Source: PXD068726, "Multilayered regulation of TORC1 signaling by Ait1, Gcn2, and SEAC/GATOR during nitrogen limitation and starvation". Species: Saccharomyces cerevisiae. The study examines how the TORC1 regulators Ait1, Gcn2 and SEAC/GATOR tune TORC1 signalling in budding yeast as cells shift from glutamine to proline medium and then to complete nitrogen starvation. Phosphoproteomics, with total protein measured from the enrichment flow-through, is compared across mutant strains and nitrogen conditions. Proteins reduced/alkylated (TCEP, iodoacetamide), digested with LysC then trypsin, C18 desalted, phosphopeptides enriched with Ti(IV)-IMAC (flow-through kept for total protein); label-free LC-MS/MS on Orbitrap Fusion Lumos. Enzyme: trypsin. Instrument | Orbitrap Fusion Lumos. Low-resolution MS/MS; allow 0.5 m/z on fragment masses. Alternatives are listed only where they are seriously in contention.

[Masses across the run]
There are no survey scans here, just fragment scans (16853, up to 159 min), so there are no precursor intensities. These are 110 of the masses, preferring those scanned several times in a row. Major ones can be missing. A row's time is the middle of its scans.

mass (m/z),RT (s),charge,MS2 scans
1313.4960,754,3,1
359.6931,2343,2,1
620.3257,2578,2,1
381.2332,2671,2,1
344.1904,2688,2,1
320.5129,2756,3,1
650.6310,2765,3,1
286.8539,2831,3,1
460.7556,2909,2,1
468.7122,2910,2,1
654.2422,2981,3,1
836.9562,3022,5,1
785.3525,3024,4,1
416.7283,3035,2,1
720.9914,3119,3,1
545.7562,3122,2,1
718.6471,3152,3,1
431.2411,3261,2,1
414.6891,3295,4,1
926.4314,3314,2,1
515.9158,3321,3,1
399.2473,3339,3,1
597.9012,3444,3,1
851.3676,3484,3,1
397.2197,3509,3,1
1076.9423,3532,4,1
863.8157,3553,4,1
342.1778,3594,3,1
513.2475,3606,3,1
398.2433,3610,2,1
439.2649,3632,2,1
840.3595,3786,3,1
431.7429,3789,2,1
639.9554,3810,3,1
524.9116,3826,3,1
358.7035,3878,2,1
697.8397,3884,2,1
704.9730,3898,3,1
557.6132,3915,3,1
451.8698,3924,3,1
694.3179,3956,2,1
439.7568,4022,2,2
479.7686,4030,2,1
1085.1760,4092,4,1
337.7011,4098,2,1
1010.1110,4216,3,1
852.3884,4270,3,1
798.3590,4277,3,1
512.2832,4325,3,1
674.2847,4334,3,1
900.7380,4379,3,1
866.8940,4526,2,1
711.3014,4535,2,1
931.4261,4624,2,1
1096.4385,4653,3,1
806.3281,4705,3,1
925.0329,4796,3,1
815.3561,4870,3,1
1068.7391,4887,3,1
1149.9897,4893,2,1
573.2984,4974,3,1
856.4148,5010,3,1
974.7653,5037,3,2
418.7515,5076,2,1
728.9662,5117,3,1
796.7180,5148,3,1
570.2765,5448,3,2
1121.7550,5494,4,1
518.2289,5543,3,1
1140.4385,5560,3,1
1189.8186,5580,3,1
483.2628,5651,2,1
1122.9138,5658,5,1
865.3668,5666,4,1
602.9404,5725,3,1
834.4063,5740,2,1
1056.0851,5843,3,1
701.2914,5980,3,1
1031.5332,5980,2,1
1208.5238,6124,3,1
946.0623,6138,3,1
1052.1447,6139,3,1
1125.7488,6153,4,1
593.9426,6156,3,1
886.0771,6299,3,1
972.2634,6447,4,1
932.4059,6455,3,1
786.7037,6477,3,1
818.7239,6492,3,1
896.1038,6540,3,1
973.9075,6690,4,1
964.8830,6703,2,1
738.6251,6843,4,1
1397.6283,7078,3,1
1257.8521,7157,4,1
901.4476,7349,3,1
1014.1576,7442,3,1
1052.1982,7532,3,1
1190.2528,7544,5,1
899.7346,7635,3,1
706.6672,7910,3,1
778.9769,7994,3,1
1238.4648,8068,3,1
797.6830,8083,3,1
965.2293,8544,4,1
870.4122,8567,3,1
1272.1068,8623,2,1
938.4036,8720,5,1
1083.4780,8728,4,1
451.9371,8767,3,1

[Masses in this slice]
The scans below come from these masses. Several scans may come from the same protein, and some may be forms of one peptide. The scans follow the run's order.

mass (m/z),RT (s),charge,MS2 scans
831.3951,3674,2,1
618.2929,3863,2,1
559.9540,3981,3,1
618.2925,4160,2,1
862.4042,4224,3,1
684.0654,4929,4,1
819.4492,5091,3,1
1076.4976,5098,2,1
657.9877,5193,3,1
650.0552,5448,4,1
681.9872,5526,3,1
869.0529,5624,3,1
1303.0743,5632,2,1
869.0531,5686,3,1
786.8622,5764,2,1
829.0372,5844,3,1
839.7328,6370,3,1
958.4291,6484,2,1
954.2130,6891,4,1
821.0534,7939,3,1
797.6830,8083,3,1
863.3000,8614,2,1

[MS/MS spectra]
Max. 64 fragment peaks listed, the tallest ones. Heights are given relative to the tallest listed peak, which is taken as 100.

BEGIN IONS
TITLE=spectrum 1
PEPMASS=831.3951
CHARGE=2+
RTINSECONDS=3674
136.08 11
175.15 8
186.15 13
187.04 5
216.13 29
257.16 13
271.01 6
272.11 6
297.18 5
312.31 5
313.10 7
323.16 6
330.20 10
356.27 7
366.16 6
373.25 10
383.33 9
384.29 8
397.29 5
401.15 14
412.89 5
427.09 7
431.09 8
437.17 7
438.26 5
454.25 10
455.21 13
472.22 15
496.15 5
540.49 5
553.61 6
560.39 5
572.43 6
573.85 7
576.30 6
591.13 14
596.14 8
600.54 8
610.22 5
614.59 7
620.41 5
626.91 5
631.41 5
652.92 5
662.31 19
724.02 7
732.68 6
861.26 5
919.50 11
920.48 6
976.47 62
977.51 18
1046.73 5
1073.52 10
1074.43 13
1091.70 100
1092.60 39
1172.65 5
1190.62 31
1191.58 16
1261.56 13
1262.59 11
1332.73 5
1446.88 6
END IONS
Best candidate: no confident match

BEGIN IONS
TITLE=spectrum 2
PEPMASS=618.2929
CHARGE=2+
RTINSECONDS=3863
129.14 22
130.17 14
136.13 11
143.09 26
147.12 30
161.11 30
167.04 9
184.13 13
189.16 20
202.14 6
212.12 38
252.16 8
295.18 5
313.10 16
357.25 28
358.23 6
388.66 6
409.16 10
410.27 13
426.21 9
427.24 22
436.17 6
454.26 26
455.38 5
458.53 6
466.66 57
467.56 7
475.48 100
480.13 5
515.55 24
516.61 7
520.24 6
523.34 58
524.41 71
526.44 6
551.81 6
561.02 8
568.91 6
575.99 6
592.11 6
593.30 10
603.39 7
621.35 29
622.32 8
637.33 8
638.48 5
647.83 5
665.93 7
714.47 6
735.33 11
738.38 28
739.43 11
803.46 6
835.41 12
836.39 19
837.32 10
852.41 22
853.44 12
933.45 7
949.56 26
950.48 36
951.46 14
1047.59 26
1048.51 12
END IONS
Best candidate: STPNTNPS(ph)PLK
Estimated probability: 99%
Source protein: Mediator of RNA polymerase II transcription subunit 15 (GAL11, P19659)
Labelled peaks: y1-18 129.14 | y1 147.12 | a2 161.11 | b2 189.16 | y3 357.25 | y3 M+1 358.23 | y9-98(2+) 475.48 | y5-98 523.34 | y4 or y9(2+) 524.41 | y5-18 603.39 | y5 621.35 | y5 M+1 622.32 | y6-98 637.33 | y6 735.33 | y7-98 738.38 | y7-98 M+1 739.43 | y7 836.39 | y7 M+1 837.32 | y8-98 852.41 | y8-98 M+1 853.44 | y8-17 933.45 | y9-98 949.56 | y8 950.48 | y8 M+1 951.46 | y9 1047.59 | y9 M+1 1048.51

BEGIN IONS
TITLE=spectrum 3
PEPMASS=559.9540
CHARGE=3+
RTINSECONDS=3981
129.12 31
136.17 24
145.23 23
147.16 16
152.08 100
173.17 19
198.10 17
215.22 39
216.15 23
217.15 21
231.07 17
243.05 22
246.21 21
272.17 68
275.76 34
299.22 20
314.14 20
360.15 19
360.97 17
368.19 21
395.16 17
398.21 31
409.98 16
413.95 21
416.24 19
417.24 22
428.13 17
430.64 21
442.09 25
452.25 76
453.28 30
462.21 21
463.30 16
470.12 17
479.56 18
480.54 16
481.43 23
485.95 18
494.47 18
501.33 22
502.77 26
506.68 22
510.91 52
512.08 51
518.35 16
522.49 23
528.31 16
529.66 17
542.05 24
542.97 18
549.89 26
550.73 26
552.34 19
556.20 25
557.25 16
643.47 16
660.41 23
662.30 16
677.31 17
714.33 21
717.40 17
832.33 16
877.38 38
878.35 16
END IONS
Best candidate: KLSISNAASQQPT(ph)PR
Estimated probability: 40%
Source protein: Mediator of RNA polymerase II transcription subunit 15 (GAL11, P19659), if the peptide is right
Labelled peaks: y2 272.17 | y4(2+) 275.76 | y7-98(2+) 398.21 | y4-98 452.25 | y9(2+) 518.35 | b6 643.47 | b7 714.33

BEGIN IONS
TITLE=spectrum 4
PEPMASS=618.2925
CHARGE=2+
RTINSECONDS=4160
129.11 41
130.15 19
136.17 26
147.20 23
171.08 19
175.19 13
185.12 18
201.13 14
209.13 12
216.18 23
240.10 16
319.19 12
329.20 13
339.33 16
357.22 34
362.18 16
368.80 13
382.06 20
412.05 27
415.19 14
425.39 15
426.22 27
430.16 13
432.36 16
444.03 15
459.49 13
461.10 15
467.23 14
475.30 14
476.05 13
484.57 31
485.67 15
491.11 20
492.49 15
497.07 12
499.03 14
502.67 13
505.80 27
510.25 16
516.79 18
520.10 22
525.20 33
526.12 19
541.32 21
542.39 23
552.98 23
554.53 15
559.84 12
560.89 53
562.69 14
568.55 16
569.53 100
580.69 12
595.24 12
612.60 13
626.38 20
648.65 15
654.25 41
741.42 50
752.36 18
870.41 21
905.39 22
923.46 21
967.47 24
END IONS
Best candidate: ST(ph)PNTNPSPLK
Estimated probability: 60%
Other candidates: S(ph)TPNTNPSPLK 35%
The doubt is over which residue is modified.
Source protein: Mediator of RNA polymerase II transcription subunit 15 (GAL11, P19659)
Labelled peaks under the best match: y1-18 129.11 | y1 147.20 | b2-98 171.08 | y3 357.22 | b4-98 382.06 | y4-18 426.22 | y9(2+) 484.57 | y5 541.32 | parent-98(2+) 569.53 | y8 870.41 | y9 967.47

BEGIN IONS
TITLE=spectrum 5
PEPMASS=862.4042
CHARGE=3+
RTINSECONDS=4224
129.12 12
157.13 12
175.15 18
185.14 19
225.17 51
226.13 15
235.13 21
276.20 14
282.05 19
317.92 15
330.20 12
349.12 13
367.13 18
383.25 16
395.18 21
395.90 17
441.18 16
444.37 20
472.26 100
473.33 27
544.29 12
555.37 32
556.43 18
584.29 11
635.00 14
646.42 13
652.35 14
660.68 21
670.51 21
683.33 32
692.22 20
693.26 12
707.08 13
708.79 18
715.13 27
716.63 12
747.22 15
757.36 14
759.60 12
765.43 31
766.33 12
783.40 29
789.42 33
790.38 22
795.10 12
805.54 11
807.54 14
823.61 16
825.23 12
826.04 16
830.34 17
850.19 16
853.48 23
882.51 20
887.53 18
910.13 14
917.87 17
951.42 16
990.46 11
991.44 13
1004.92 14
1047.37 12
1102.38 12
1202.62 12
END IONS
Best candidate: HSGISSTLVSANNDNNSPHT(ph)PVTR
Estimated probability: 90%
Other candidates: HSGISSTLVSANNDNNS(ph)PHTPVTR 10%
The doubt is over which residue is modified.
Source protein: Nucleoporin POM34 (POM34, Q12445)
Labelled peaks under the best match: y1-18 157.13 | y1 175.15 | b2 225.17 | y2 276.20 | b3 282.05 | b4 395.18 | y6(2+) 395.90 | y7(2+) 444.37 | y4 472.26 | y4 M+1 473.33 | y5-98 555.37 | b13(2+) 635.00 | b7-18 652.35 | b14-18(2+) 683.33 | y12(2+) 716.63 | b8-18 765.43 | b8-18 M+1 766.33 | b8 783.40 | y7-98 789.42 | y6 790.38 | b17(2+) 850.19 | b9 882.51 | y7 887.53 | y9-98 990.46 | y10 1202.62

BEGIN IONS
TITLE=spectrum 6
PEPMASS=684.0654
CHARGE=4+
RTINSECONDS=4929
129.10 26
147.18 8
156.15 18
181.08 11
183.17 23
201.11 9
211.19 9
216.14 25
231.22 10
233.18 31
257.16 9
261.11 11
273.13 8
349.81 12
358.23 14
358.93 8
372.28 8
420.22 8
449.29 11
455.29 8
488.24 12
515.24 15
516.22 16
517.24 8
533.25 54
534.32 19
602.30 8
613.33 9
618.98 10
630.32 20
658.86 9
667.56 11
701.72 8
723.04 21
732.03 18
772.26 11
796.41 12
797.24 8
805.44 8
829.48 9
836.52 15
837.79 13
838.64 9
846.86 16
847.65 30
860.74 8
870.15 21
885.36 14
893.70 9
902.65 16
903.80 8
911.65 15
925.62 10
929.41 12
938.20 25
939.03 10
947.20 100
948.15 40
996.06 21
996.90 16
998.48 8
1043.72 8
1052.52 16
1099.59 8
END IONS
Best candidate: LFGTNPIAETEES(ph)GNEKEEESSKK
Estimated probability: 80%
Other candidates: LFGTNPIAET(ph)EESGNEKEEESSKK 10%
The doubt is over which residue is modified.
Source protein: Nucleolar protein 12 (NOP12, Q08208)
Labelled peaks under the best match: y1-18 129.10 | y1 147.18 | a2 233.18 | y2-18 257.16 | b2 261.11 | b7(2+) 372.28 | y4 449.29 | b5-17 516.22 | b5 533.25 | b5 M+1 534.32 | a6 602.30 | b6-17 613.33 | b6 630.32 | y12-98(2+) 667.56 | y19-98(3+) 701.72 | y13-98(2+) 732.03 | b8-18 or y14-98(2+) 796.41 | b16(2+) 885.36 | y16-98(2+) 911.65 | y17-98(2+) 947.20 | y17(2+) 996.06 | y18-18(2+) 1043.72 | y18(2+) 1052.52

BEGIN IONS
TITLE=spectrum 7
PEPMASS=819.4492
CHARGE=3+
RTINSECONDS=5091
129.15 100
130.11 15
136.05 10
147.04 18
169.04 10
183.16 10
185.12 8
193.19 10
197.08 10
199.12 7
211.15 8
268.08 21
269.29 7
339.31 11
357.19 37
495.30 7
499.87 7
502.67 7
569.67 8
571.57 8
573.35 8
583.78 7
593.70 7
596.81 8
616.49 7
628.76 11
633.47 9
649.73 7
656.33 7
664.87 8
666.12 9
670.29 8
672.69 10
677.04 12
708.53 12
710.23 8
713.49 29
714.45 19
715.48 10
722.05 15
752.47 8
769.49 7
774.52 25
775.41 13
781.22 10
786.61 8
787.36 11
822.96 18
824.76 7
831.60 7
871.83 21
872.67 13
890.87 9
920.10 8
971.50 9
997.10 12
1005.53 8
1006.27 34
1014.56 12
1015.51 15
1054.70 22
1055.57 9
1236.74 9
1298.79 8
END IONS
Best candidate: GYKPVAVPART(ph)PANAAVPASTPLK
Estimated probability: 45%
Other candidates: GY(ph)KPVAVPARTPANAAVPASTPLK 35%
The doubt is over which residue is modified.
Source protein: Pyruvate decarboxylase isozyme 1 (PDC1, P06169)
Labelled peaks under the best match: y1-18 129.15 | immonium Y 136.05 | y1 147.04 | a2 193.19 | y3 357.19 | y7 713.49 | b15(2+) or y15(2+) 787.36 | y16(2+) or b16(2+) 822.96 | y20-18(2+) 997.10 | y20(2+) 1006.27 | y21(2+) 1054.70 | y13 1236.74

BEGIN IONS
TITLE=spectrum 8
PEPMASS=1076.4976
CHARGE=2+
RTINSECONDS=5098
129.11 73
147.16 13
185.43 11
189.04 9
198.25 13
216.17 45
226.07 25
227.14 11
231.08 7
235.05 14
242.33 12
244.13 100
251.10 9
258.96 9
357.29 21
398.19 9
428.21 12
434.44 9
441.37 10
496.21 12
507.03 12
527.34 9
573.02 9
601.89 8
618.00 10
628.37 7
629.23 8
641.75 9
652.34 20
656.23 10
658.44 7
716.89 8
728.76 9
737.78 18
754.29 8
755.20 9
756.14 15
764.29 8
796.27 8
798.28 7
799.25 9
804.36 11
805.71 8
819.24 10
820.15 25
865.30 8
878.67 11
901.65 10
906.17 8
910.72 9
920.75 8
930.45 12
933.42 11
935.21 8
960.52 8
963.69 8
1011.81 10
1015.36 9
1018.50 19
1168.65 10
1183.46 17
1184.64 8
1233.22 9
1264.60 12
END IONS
Best candidate: EASKPDVS(ph)DEQTEEVALPK
Estimated probability: 45%
Other candidates: EASKPDVSDEQT(ph)EEVALPK 30%; EAS(ph)KPDVSDEQTEEVALPK 20%
The doubt is over which residue is modified.
Source protein: Nucleolar protein 12 (NOP12, Q08208)
Labelled peaks under the best match: y1-18 129.11 | y1 147.16 | y2-18 226.07 | y2 244.13 | y3 357.29 | b4-18 398.19 | y4 428.21 | b5-17 496.21 | y5 527.34 | b6 628.37 | y6 656.23 | b14-98(2+) 764.29 | b8-98 796.27 | y15-98(2+) or y14(2+) 820.15 | b17-98(2+) 906.17 | b11-98 1168.65

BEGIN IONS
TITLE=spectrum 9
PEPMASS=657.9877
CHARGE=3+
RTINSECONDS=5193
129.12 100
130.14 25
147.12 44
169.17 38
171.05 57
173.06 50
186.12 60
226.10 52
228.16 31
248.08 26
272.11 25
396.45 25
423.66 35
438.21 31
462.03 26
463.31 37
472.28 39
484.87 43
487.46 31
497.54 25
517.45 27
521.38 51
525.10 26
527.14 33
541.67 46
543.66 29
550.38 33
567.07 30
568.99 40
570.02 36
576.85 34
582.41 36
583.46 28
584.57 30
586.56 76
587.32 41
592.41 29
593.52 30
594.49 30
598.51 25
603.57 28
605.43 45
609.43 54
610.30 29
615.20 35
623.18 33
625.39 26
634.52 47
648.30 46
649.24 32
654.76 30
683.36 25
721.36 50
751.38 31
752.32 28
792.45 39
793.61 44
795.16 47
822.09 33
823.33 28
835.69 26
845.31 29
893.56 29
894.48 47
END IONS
Best candidate: not identified

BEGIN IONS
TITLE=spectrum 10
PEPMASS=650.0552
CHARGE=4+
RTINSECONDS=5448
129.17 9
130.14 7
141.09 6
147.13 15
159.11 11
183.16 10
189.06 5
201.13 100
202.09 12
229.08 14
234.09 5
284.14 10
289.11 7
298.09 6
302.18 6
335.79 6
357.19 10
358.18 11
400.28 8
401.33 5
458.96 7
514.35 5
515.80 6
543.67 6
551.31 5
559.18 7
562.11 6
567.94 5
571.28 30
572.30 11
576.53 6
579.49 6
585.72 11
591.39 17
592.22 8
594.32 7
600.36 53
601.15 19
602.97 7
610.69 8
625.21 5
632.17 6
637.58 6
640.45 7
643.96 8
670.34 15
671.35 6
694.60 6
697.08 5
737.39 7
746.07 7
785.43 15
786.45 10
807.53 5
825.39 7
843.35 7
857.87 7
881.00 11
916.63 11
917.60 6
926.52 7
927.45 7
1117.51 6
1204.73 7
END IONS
Best candidate: DLSTLVHSSS(ph)PSTSSNMDVGNPRK selected as M+1
Estimated probability: 40%
Other candidates: DLS(ph)TLVHSSSPSTSSNMDVGNPRK selected as M+1 25%; DLSTLVHSS(ph)SPSTSSNMDVGNPRK selected as M+1 10%; DLSTLVHS(ph)SSPSTSSNMDVGNPRK selected as M+1 10%
The doubt is over which residue is modified.
Source protein: Mediator of RNA polymerase II transcription subunit 15 (GAL11, P19659)
Labelled peaks under the best match: y1-18 129.17 | y1 147.13 | a2 201.13 | b2 229.08 | b3-18 298.09 | y6(2+) 335.79 | y3 400.28 | y4 514.35 | y9(2+) 515.80 | y5 571.28 | y5 M+1 572.30 | y6 670.34 | y6 M+1 671.35 | y7 785.43 | y7 M+1 786.45 | b17-98(2+) 857.87 | y10 1117.51

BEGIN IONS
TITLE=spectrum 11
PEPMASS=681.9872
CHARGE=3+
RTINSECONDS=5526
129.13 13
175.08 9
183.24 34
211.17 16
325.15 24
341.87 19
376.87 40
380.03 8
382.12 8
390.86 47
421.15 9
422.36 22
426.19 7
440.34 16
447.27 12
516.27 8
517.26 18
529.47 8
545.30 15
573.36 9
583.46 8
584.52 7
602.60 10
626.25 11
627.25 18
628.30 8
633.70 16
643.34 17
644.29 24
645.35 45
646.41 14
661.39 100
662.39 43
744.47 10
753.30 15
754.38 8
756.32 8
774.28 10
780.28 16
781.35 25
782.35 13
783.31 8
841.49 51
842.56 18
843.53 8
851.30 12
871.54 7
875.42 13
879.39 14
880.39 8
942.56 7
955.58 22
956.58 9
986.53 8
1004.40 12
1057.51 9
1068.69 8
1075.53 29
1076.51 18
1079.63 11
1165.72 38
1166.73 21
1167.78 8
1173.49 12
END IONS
Best candidate: KLFGTNPIAETEES(ph)GNEK
Estimated probability: 85%
Other candidates: KLFGTNPIAET(ph)EESGNEK 15%
The doubt is over which residue is modified.
Source protein: Nucleolar protein 12 (NOP12, Q08208)
Labelled peaks under the best match: y1-18 129.13 | b7(2+) 380.03 | y4 447.27 | y5-98 516.27 | b6-18 or y12-98(2+) 643.34 | y6-98 645.35 | y6-98 M+1 646.41 | b6 661.39 | b6 M+1 662.39 | y7-98 774.28 | b8 871.54 | y8-98 875.42 | b9 942.56 | y9-98 1004.40 | y10-98 1075.53 | y10-98 M+1 1076.51 | y10 1173.49

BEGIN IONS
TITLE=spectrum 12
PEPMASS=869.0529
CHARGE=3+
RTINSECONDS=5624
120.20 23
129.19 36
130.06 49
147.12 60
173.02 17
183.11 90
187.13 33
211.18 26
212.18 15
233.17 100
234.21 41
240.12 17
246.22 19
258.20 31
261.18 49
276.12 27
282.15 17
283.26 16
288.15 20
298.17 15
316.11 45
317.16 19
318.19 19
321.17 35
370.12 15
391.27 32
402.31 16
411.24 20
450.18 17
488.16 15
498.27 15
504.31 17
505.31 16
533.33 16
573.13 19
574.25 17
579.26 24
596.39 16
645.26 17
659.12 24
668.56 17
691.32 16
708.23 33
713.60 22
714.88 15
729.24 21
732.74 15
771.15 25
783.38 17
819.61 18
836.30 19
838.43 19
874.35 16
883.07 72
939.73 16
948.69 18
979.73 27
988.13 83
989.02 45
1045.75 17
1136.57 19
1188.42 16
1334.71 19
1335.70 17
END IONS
Best candidate: LFGTNPIAETEES(ph)GNEKEEESSK
Estimated probability: 85%
Other candidates: LFGTNPIAET(ph)EESGNEKEEESSK 10%
The doubt is over which residue is modified.
Source protein: Nucleolar protein 12 (NOP12, Q08208)
Labelled peaks under the best match: immonium F 120.20 | y1-18 129.19 | y1-17 130.06 | y1 147.12 | a2 233.17 | b2 261.18 | y3 321.17 | a4 391.27 | y4 450.18 | b5 533.33 | y5 579.26 | y6-17 691.32 | y6 708.23 | b14-98(2+) 714.88 | y7 or b16-98(2+) 836.30 | y16-98(2+) 883.07 | y18-98(2+) or y17(2+) 988.13 | y10 1136.57

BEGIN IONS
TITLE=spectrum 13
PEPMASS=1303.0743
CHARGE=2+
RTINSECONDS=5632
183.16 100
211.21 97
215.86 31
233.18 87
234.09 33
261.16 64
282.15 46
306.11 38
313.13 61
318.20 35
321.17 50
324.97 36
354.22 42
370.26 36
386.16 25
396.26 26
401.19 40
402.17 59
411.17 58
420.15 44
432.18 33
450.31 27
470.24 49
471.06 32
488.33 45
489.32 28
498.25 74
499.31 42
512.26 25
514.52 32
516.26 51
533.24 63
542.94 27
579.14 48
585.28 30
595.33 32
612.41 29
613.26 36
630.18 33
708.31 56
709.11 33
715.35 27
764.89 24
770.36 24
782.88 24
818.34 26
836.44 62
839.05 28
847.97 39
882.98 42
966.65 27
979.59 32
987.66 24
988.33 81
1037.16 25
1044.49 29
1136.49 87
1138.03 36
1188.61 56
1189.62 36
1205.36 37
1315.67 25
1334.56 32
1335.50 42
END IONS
The same neutral mass as scan 12, at another charge and at about the same time. Shared peaks include scan 12's b2, b5, y3, y4, y5, y6 and y10.
Best candidate: LFGTNPIAETEES(ph)GNEKEEESSK
Estimated probability: 95%
Other candidates: LFGTNPIAET(ph)EESGNEKEEESSK 5%
The doubt is over which residue is modified.
Source protein: Nucleolar protein 12 (NOP12, Q08208)
Labelled peaks under the best match: a2 233.18 | b2 261.16 | b3 318.20 | y3 321.17 | b4-18 401.19 | y4 450.31 | b5-17 516.26 | b5 533.24 | y5 579.14 | b6-18 612.41 | b6-17 613.26 | b6 630.18 | y6 708.31 | a7 715.35 | y14-98(2+) 782.88 | y7-18 818.34 | y7 836.44 | y16-98(2+) 882.98 | y18(2+) 1037.16 | b10 1044.49 | y10 1136.49 | y12-98 1334.56

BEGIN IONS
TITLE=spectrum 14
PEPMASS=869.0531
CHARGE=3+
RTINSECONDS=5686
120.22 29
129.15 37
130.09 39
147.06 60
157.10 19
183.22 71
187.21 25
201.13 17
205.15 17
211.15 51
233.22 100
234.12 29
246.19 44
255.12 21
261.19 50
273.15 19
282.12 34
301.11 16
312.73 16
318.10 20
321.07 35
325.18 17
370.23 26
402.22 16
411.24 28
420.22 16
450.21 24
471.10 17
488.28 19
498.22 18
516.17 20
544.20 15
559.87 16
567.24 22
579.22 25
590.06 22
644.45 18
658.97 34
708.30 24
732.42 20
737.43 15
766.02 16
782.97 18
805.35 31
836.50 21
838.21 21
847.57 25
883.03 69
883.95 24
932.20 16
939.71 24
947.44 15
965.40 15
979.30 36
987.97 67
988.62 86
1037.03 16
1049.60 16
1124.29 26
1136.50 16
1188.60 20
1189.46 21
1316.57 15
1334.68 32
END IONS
The same precursor as scan 12. Recurring here: scan 12's b2, y1, y3, y4, y5, y6 and y10.
Best candidate: LFGTNPIAETEES(ph)GNEKEEESSK
Estimated probability: 90%
Other candidates: LFGTNPIAET(ph)EESGNEKEEESSK 10%
The doubt is over which residue is modified.
Source protein: Nucleolar protein 12 (NOP12, Q08208)
Labelled peaks under the best match: y1-18 129.15 | y1-17 130.09 | y1 147.06 | a2 233.22 | y2 234.12 | b2 261.19 | b3 318.10 | y3 321.07 | y4 450.21 | b5-17 516.17 | y5 579.22 | y6 708.30 | y13-98(2+) 732.42 | y15-98(2+) 847.57 | y16-98(2+) 883.03 | y16(2+) 932.20 | y8-18 947.44 | y8 965.40 | y17(2+) 988.62 | y18(2+) 1037.03 | y10 1136.50

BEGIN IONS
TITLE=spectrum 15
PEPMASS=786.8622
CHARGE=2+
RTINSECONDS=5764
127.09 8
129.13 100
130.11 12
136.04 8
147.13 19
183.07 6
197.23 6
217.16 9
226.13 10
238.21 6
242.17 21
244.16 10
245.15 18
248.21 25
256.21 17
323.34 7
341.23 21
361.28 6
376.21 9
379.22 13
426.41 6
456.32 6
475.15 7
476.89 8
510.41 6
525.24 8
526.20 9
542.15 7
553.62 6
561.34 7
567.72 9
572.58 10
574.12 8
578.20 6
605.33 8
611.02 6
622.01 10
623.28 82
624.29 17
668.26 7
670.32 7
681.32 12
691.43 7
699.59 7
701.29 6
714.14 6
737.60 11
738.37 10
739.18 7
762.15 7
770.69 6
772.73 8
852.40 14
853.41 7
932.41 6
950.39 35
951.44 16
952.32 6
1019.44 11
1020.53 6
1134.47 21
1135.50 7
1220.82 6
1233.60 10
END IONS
Best candidate: IKVDS(ph)PDDPFMTK
Estimated probability: 99%
Source protein: Mediator of RNA polymerase II transcription subunit 15 (GAL11, P19659)
Labelled peaks: y1-18 129.13 | y1 147.13 | b2 242.17 | y2 248.21 | b3-18 323.34 | b3 341.23 | y3 379.22 | b4 456.32 | y9-98(2+) 510.41 | b5-98 525.24 | y4 526.20 | y10-98(2+) 567.72 | y5-18 or b5-18 605.33 | y5 or b5 623.28 | y12-98(2+) 681.32 | y6 738.37 | b8-98 852.40 | y8 950.39 | y8 M+1 951.44 | y9-98 1019.44 | y9-98 M+1 1020.53 | y10-98 1134.47 | y10-98 M+1 1135.50 | y11-98 1233.60

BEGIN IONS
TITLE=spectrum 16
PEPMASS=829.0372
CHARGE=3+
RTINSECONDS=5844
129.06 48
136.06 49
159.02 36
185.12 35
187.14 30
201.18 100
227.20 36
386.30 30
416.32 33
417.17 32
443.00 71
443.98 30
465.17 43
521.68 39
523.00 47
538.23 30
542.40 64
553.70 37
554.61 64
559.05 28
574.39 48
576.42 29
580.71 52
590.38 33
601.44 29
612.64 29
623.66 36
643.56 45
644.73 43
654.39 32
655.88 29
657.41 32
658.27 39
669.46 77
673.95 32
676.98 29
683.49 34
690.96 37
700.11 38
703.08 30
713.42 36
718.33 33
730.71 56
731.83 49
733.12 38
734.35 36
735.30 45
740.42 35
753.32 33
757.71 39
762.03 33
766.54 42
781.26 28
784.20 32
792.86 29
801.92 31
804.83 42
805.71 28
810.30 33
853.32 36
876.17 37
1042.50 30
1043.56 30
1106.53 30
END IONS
Best candidate: DLSTLVHSSS(ph)PSTSSNM(ox)DVGNPR selected as M+1
Estimated probability: 45%
Other candidates: DLSTLVHSS(ph)SPSTSSNM(ox)DVGNPR selected as M+1 10%; DLSTLVHSSSPSTSS(ph)NM(ox)DVGNPR selected as M+1 10%; DLSTLVHSSSPSTS(ph)SNM(ox)DVGNPR selected as M+1 10%
The doubt is over which residue is modified.
Source protein: Mediator of RNA polymerase II transcription subunit 15 (GAL11, P19659), if the peptide is right
Labelled peaks under the best match: a2 201.18 | y3 386.30 | y5 542.40 | a6 601.44 | y6 657.41 | b14(2+) 740.42 | b7 766.54 | b15(2+) 784.20

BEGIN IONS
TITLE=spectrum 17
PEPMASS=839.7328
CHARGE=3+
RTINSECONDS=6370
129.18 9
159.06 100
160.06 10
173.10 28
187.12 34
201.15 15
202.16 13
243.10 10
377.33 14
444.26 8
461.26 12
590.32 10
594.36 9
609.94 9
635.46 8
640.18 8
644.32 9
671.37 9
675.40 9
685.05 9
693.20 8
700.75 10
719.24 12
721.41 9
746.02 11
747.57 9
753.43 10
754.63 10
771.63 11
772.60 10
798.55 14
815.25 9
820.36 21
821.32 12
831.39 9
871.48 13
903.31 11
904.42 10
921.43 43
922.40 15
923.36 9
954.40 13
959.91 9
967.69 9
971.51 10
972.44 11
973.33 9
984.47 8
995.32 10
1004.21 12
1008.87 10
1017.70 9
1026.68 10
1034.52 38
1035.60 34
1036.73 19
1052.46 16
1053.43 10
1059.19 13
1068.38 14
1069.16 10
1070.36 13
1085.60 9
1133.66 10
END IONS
Best candidate: TVNKS(ph)DDETINSVITTEENTVK
Estimated probability: 85%
Other candidates: T(ph)VNKSDDETINSVITTEENTVK 5%
The doubt is over which residue is modified.
Source protein: Eukaryotic initiation factor 4F subunit p130 (TIF4632, P39936)
Labelled peaks under the best match: a2 173.10 | b2 201.15 | y4-17 444.26 | y4 461.26 | y5 590.32 | y6 719.24 | y7 820.36 | y7 M+1 821.32 | y8 921.43 | y8 M+1 922.40 | y17(2+) 954.40 | b9-98 972.44 | y9 1034.52 | b9 1070.36 | y10 1133.66

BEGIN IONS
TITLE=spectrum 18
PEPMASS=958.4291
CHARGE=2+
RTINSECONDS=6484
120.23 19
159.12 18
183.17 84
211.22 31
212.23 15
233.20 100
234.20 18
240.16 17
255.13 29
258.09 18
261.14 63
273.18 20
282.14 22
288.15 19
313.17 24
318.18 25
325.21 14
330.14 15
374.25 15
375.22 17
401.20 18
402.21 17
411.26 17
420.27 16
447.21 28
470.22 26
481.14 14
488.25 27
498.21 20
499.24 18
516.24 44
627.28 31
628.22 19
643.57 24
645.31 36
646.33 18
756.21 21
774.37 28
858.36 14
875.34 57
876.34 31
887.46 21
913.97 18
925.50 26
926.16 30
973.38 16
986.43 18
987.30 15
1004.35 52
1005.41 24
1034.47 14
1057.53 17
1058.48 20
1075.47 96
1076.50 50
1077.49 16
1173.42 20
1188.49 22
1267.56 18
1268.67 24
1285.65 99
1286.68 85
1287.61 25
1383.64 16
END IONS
Compared with scan 13, this peptide measures about 689.29 Da lighter. Recurring here: that scan's b2 and b3. Moved by the same mass: that scan's y10 to 447.21 (y4 here).
Best candidate: LFGTNPIAETEES(ph)GNEK
Estimated probability: 98%
Source protein: Nucleolar protein 12 (NOP12, Q08208)
Labelled peaks: immonium F 120.23 | a2 233.20 | y2-18 258.09 | b2 261.14 | b3 318.18 | b4-18 401.20 | y4 447.21 | y5-98 or b5-17 516.24 | y12-98(2+) or y11(2+) 643.57 | y6-98 645.31 | y6-98 M+1 646.33 | y7-98 774.37 | y8-98 875.34 | y8-98 M+1 876.34 | b9-18 925.50 | y8 973.38 | y9-98 1004.35 | y9-98 M+1 1005.41 | y10-98 1075.47 | y10-98 M+1 1076.50 | y10 1173.42 | y11-98 1188.49 | y12-98 1285.65 | y12 1383.64

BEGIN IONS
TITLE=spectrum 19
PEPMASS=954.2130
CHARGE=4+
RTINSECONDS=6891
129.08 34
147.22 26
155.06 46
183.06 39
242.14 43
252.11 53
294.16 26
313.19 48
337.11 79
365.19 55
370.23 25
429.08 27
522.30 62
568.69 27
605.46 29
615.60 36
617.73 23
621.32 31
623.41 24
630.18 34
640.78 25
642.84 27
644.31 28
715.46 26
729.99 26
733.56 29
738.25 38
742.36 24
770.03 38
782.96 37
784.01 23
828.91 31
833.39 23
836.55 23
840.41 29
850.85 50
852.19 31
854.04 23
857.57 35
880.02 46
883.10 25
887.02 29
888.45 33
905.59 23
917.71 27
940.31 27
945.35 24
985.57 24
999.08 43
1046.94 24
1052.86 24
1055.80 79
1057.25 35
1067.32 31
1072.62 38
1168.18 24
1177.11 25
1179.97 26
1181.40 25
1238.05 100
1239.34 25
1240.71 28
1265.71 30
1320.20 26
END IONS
Best candidate: IQAGQLGLDDNDVPGPLPDTDSKPSSQSQNDTPMFK selected as M+1
Estimated probability: 90%
Source protein: Nucleoporin POM34 (POM34, Q12445)
Labelled peaks: y1-18 129.08 | y1 147.22 | b2 242.14 | y2 294.16 | b3 313.19 | b4 370.23 | y4 522.30 | y5 623.41 | y6 738.25 | y19-17(2+) or y19-18(2+) 1046.94 | y19(2+) 1055.80 | y9 1067.32 | y23(2+) 1238.05 | b12 1240.71

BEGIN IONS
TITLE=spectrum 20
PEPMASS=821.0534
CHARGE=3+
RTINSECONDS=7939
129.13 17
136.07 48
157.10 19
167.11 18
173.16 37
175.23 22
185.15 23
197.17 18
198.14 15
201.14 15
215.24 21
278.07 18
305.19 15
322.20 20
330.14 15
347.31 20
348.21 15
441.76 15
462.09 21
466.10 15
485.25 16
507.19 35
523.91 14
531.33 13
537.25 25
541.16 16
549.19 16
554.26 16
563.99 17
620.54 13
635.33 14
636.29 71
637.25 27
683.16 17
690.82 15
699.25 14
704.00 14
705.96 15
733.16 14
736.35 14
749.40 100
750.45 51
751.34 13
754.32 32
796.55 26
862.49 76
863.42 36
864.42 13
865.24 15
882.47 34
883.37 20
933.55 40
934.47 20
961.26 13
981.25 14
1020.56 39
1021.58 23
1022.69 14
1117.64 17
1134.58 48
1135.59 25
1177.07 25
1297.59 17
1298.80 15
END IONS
Best candidate: TVQS(ph)PMGAQPSYNSAIIENAFR
Estimated probability: 95%
Source protein: Mediator of RNA polymerase II transcription subunit 15 (GAL11, P19659)
Labelled peaks: immonium Y 136.07 | y1-18 157.10 | a2 173.16 | y1 175.23 | y3(2+) 197.17 | b2 201.14 | y2-17 305.19 | y2 322.20 | y4 507.19 | y5 636.29 | y5 M+1 637.25 | y6 749.40 | y6 M+1 750.45 | b8-98 754.32 | y14-18(2+) 796.55 | y7 862.49 | y7 M+1 863.42 | b9-98 882.47 | b9-98 M+1 883.37 | y8 933.55 | y8 M+1 934.47 | y9 1020.56 | y10 1134.58 | y10 M+1 1135.59 | y11 1297.59

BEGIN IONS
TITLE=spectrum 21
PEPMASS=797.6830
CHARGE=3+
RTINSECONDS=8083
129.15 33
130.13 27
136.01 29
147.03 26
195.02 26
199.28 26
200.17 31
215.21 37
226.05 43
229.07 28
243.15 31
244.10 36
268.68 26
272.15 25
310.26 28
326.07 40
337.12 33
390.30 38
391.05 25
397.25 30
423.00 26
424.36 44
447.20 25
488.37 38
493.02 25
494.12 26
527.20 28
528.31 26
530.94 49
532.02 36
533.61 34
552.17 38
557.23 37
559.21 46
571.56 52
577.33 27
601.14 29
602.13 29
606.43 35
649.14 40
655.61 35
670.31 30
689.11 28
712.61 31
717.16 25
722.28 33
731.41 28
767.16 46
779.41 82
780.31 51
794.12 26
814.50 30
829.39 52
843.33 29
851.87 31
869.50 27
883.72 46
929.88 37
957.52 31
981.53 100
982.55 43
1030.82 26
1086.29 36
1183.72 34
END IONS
Best candidate: LEADDS(ph)DDLENIDSGDLALYK
Estimated probability: 60%
Other candidates: LEADDSDDLENIDS(ph)GDLALYK 40%
The doubt is over which residue is modified.
Source protein: Translation machinery-associated protein 17 (TMA17, Q12513)
Labelled peaks under the best match: y1-18 129.15 | immonium Y 136.01 | y1 147.03 | a2 215.21 | b2 243.15 | y2 310.26 | y4 494.12 | b11(2+) 649.14 | y6 722.28 | y7 779.41 | y7 M+1 780.31 | b8-98 843.33 | y9 981.53 | y9 M+1 982.55

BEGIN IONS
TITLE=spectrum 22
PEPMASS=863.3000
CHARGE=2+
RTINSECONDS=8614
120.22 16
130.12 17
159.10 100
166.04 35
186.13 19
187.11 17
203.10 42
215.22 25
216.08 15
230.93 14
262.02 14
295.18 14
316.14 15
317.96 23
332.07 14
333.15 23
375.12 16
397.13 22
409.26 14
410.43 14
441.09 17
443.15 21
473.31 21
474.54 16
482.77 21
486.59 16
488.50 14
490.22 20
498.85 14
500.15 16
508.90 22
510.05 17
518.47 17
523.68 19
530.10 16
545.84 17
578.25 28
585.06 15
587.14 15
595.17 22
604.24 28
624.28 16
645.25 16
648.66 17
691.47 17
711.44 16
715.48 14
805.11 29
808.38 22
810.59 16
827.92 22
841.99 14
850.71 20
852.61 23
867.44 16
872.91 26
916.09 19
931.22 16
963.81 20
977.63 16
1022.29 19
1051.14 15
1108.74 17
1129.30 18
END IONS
Best candidate: ANM(ox)FDALMNNDGDS(ph)D
Estimated probability: 98%
Source protein: Eukaryotic initiation factor 4F subunit p130 (TIF4632, P39936)
Labelled peaks: immonium F 120.22 | b2 186.13 | y2-98 203.10 | b3-17 316.14 | b3 333.15 | y4-98 375.12 | y4 473.31 | y5-98 490.22 | b5-17 578.25 | b5 595.17 | y6-98 604.24

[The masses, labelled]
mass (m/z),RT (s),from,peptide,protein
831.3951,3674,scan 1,unknown,-
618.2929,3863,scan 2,STPNTNPS(ph)PLK,GAL11
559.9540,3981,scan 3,KLSISNAASQQPT(ph)PR (only a guess),"GAL11, if the peptide is right"
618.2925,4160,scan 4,ST(ph)PNTNPSPLK (site uncertain),GAL11
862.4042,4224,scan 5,HSGISSTLVSANNDNNSPHT(ph)PVTR (site uncertain),POM34
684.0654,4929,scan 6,LFGTNPIAETEES(ph)GNEKEEESSKK (site uncertain),NOP12
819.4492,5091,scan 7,GYKPVAVPART(ph)PANAAVPASTPLK (site uncertain),PDC1
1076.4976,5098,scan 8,EASKPDVS(ph)DEQTEEVALPK (site uncertain),NOP12
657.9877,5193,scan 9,unknown,-
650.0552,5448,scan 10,DLSTLVHSSS(ph)PSTSSNMDVGNPRK selected as M+1 (site uncertain),GAL11
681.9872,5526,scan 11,KLFGTNPIAETEES(ph)GNEK (site uncertain),NOP12
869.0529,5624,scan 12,LFGTNPIAETEES(ph)GNEKEEESSK (site uncertain),NOP12
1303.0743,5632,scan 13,LFGTNPIAETEES(ph)GNEKEEESSK (site uncertain),NOP12
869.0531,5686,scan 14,LFGTNPIAETEES(ph)GNEKEEESSK (site uncertain),NOP12
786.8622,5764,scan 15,IKVDS(ph)PDDPFMTK,GAL11
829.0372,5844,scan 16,DLSTLVHSSS(ph)PSTSSNM(ox)DVGNPR selected as M+1 (only a guess),"GAL11, if the peptide is right"
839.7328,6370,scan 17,TVNKS(ph)DDETINSVITTEENTVK (site uncertain),TIF4632
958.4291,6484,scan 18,LFGTNPIAETEES(ph)GNEK,NOP12
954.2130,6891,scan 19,IQAGQLGLDDNDVPGPLPDTDSKPSSQSQNDTPMFK selected as M+1,POM34
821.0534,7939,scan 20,TVQS(ph)PMGAQPSYNSAIIENAFR,GAL11
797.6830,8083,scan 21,LEADDS(ph)DDLENIDSGDLALYK (site uncertain),TMA17
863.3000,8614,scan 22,ANM(ox)FDALMNNDGDS(ph)D,TIF4632

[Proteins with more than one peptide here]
- Scans 2, 4, 10, 15 and 20: 4 peptides of Mediator of RNA polymerase II transcription subunit 15 (GAL11, P19659). These scans cover residues 803-813, 828-849, 976-999 and 1030-1042 of its 1081 residues. Scans 3 and 16 may belong here too.
- Scans 5 and 19: 2 peptides of Nucleoporin POM34 (POM34, Q12445). These scans cover residues 3-38 and 254-277 of its 299 residues.
- Scans 6, 8, 11, 12, 13, 14 and 18: 5 peptides of Nucleolar protein 12 (NOP12, Q08208). These scans cover residues 63-81 and 171-195 of its 459 residues.
- Scans 17 and 22: 2 peptides of Eukaryotic initiation factor 4F subunit p130 (TIF4632, P39936). These scans cover residues 347-368 and 900-914 of its 914 residues.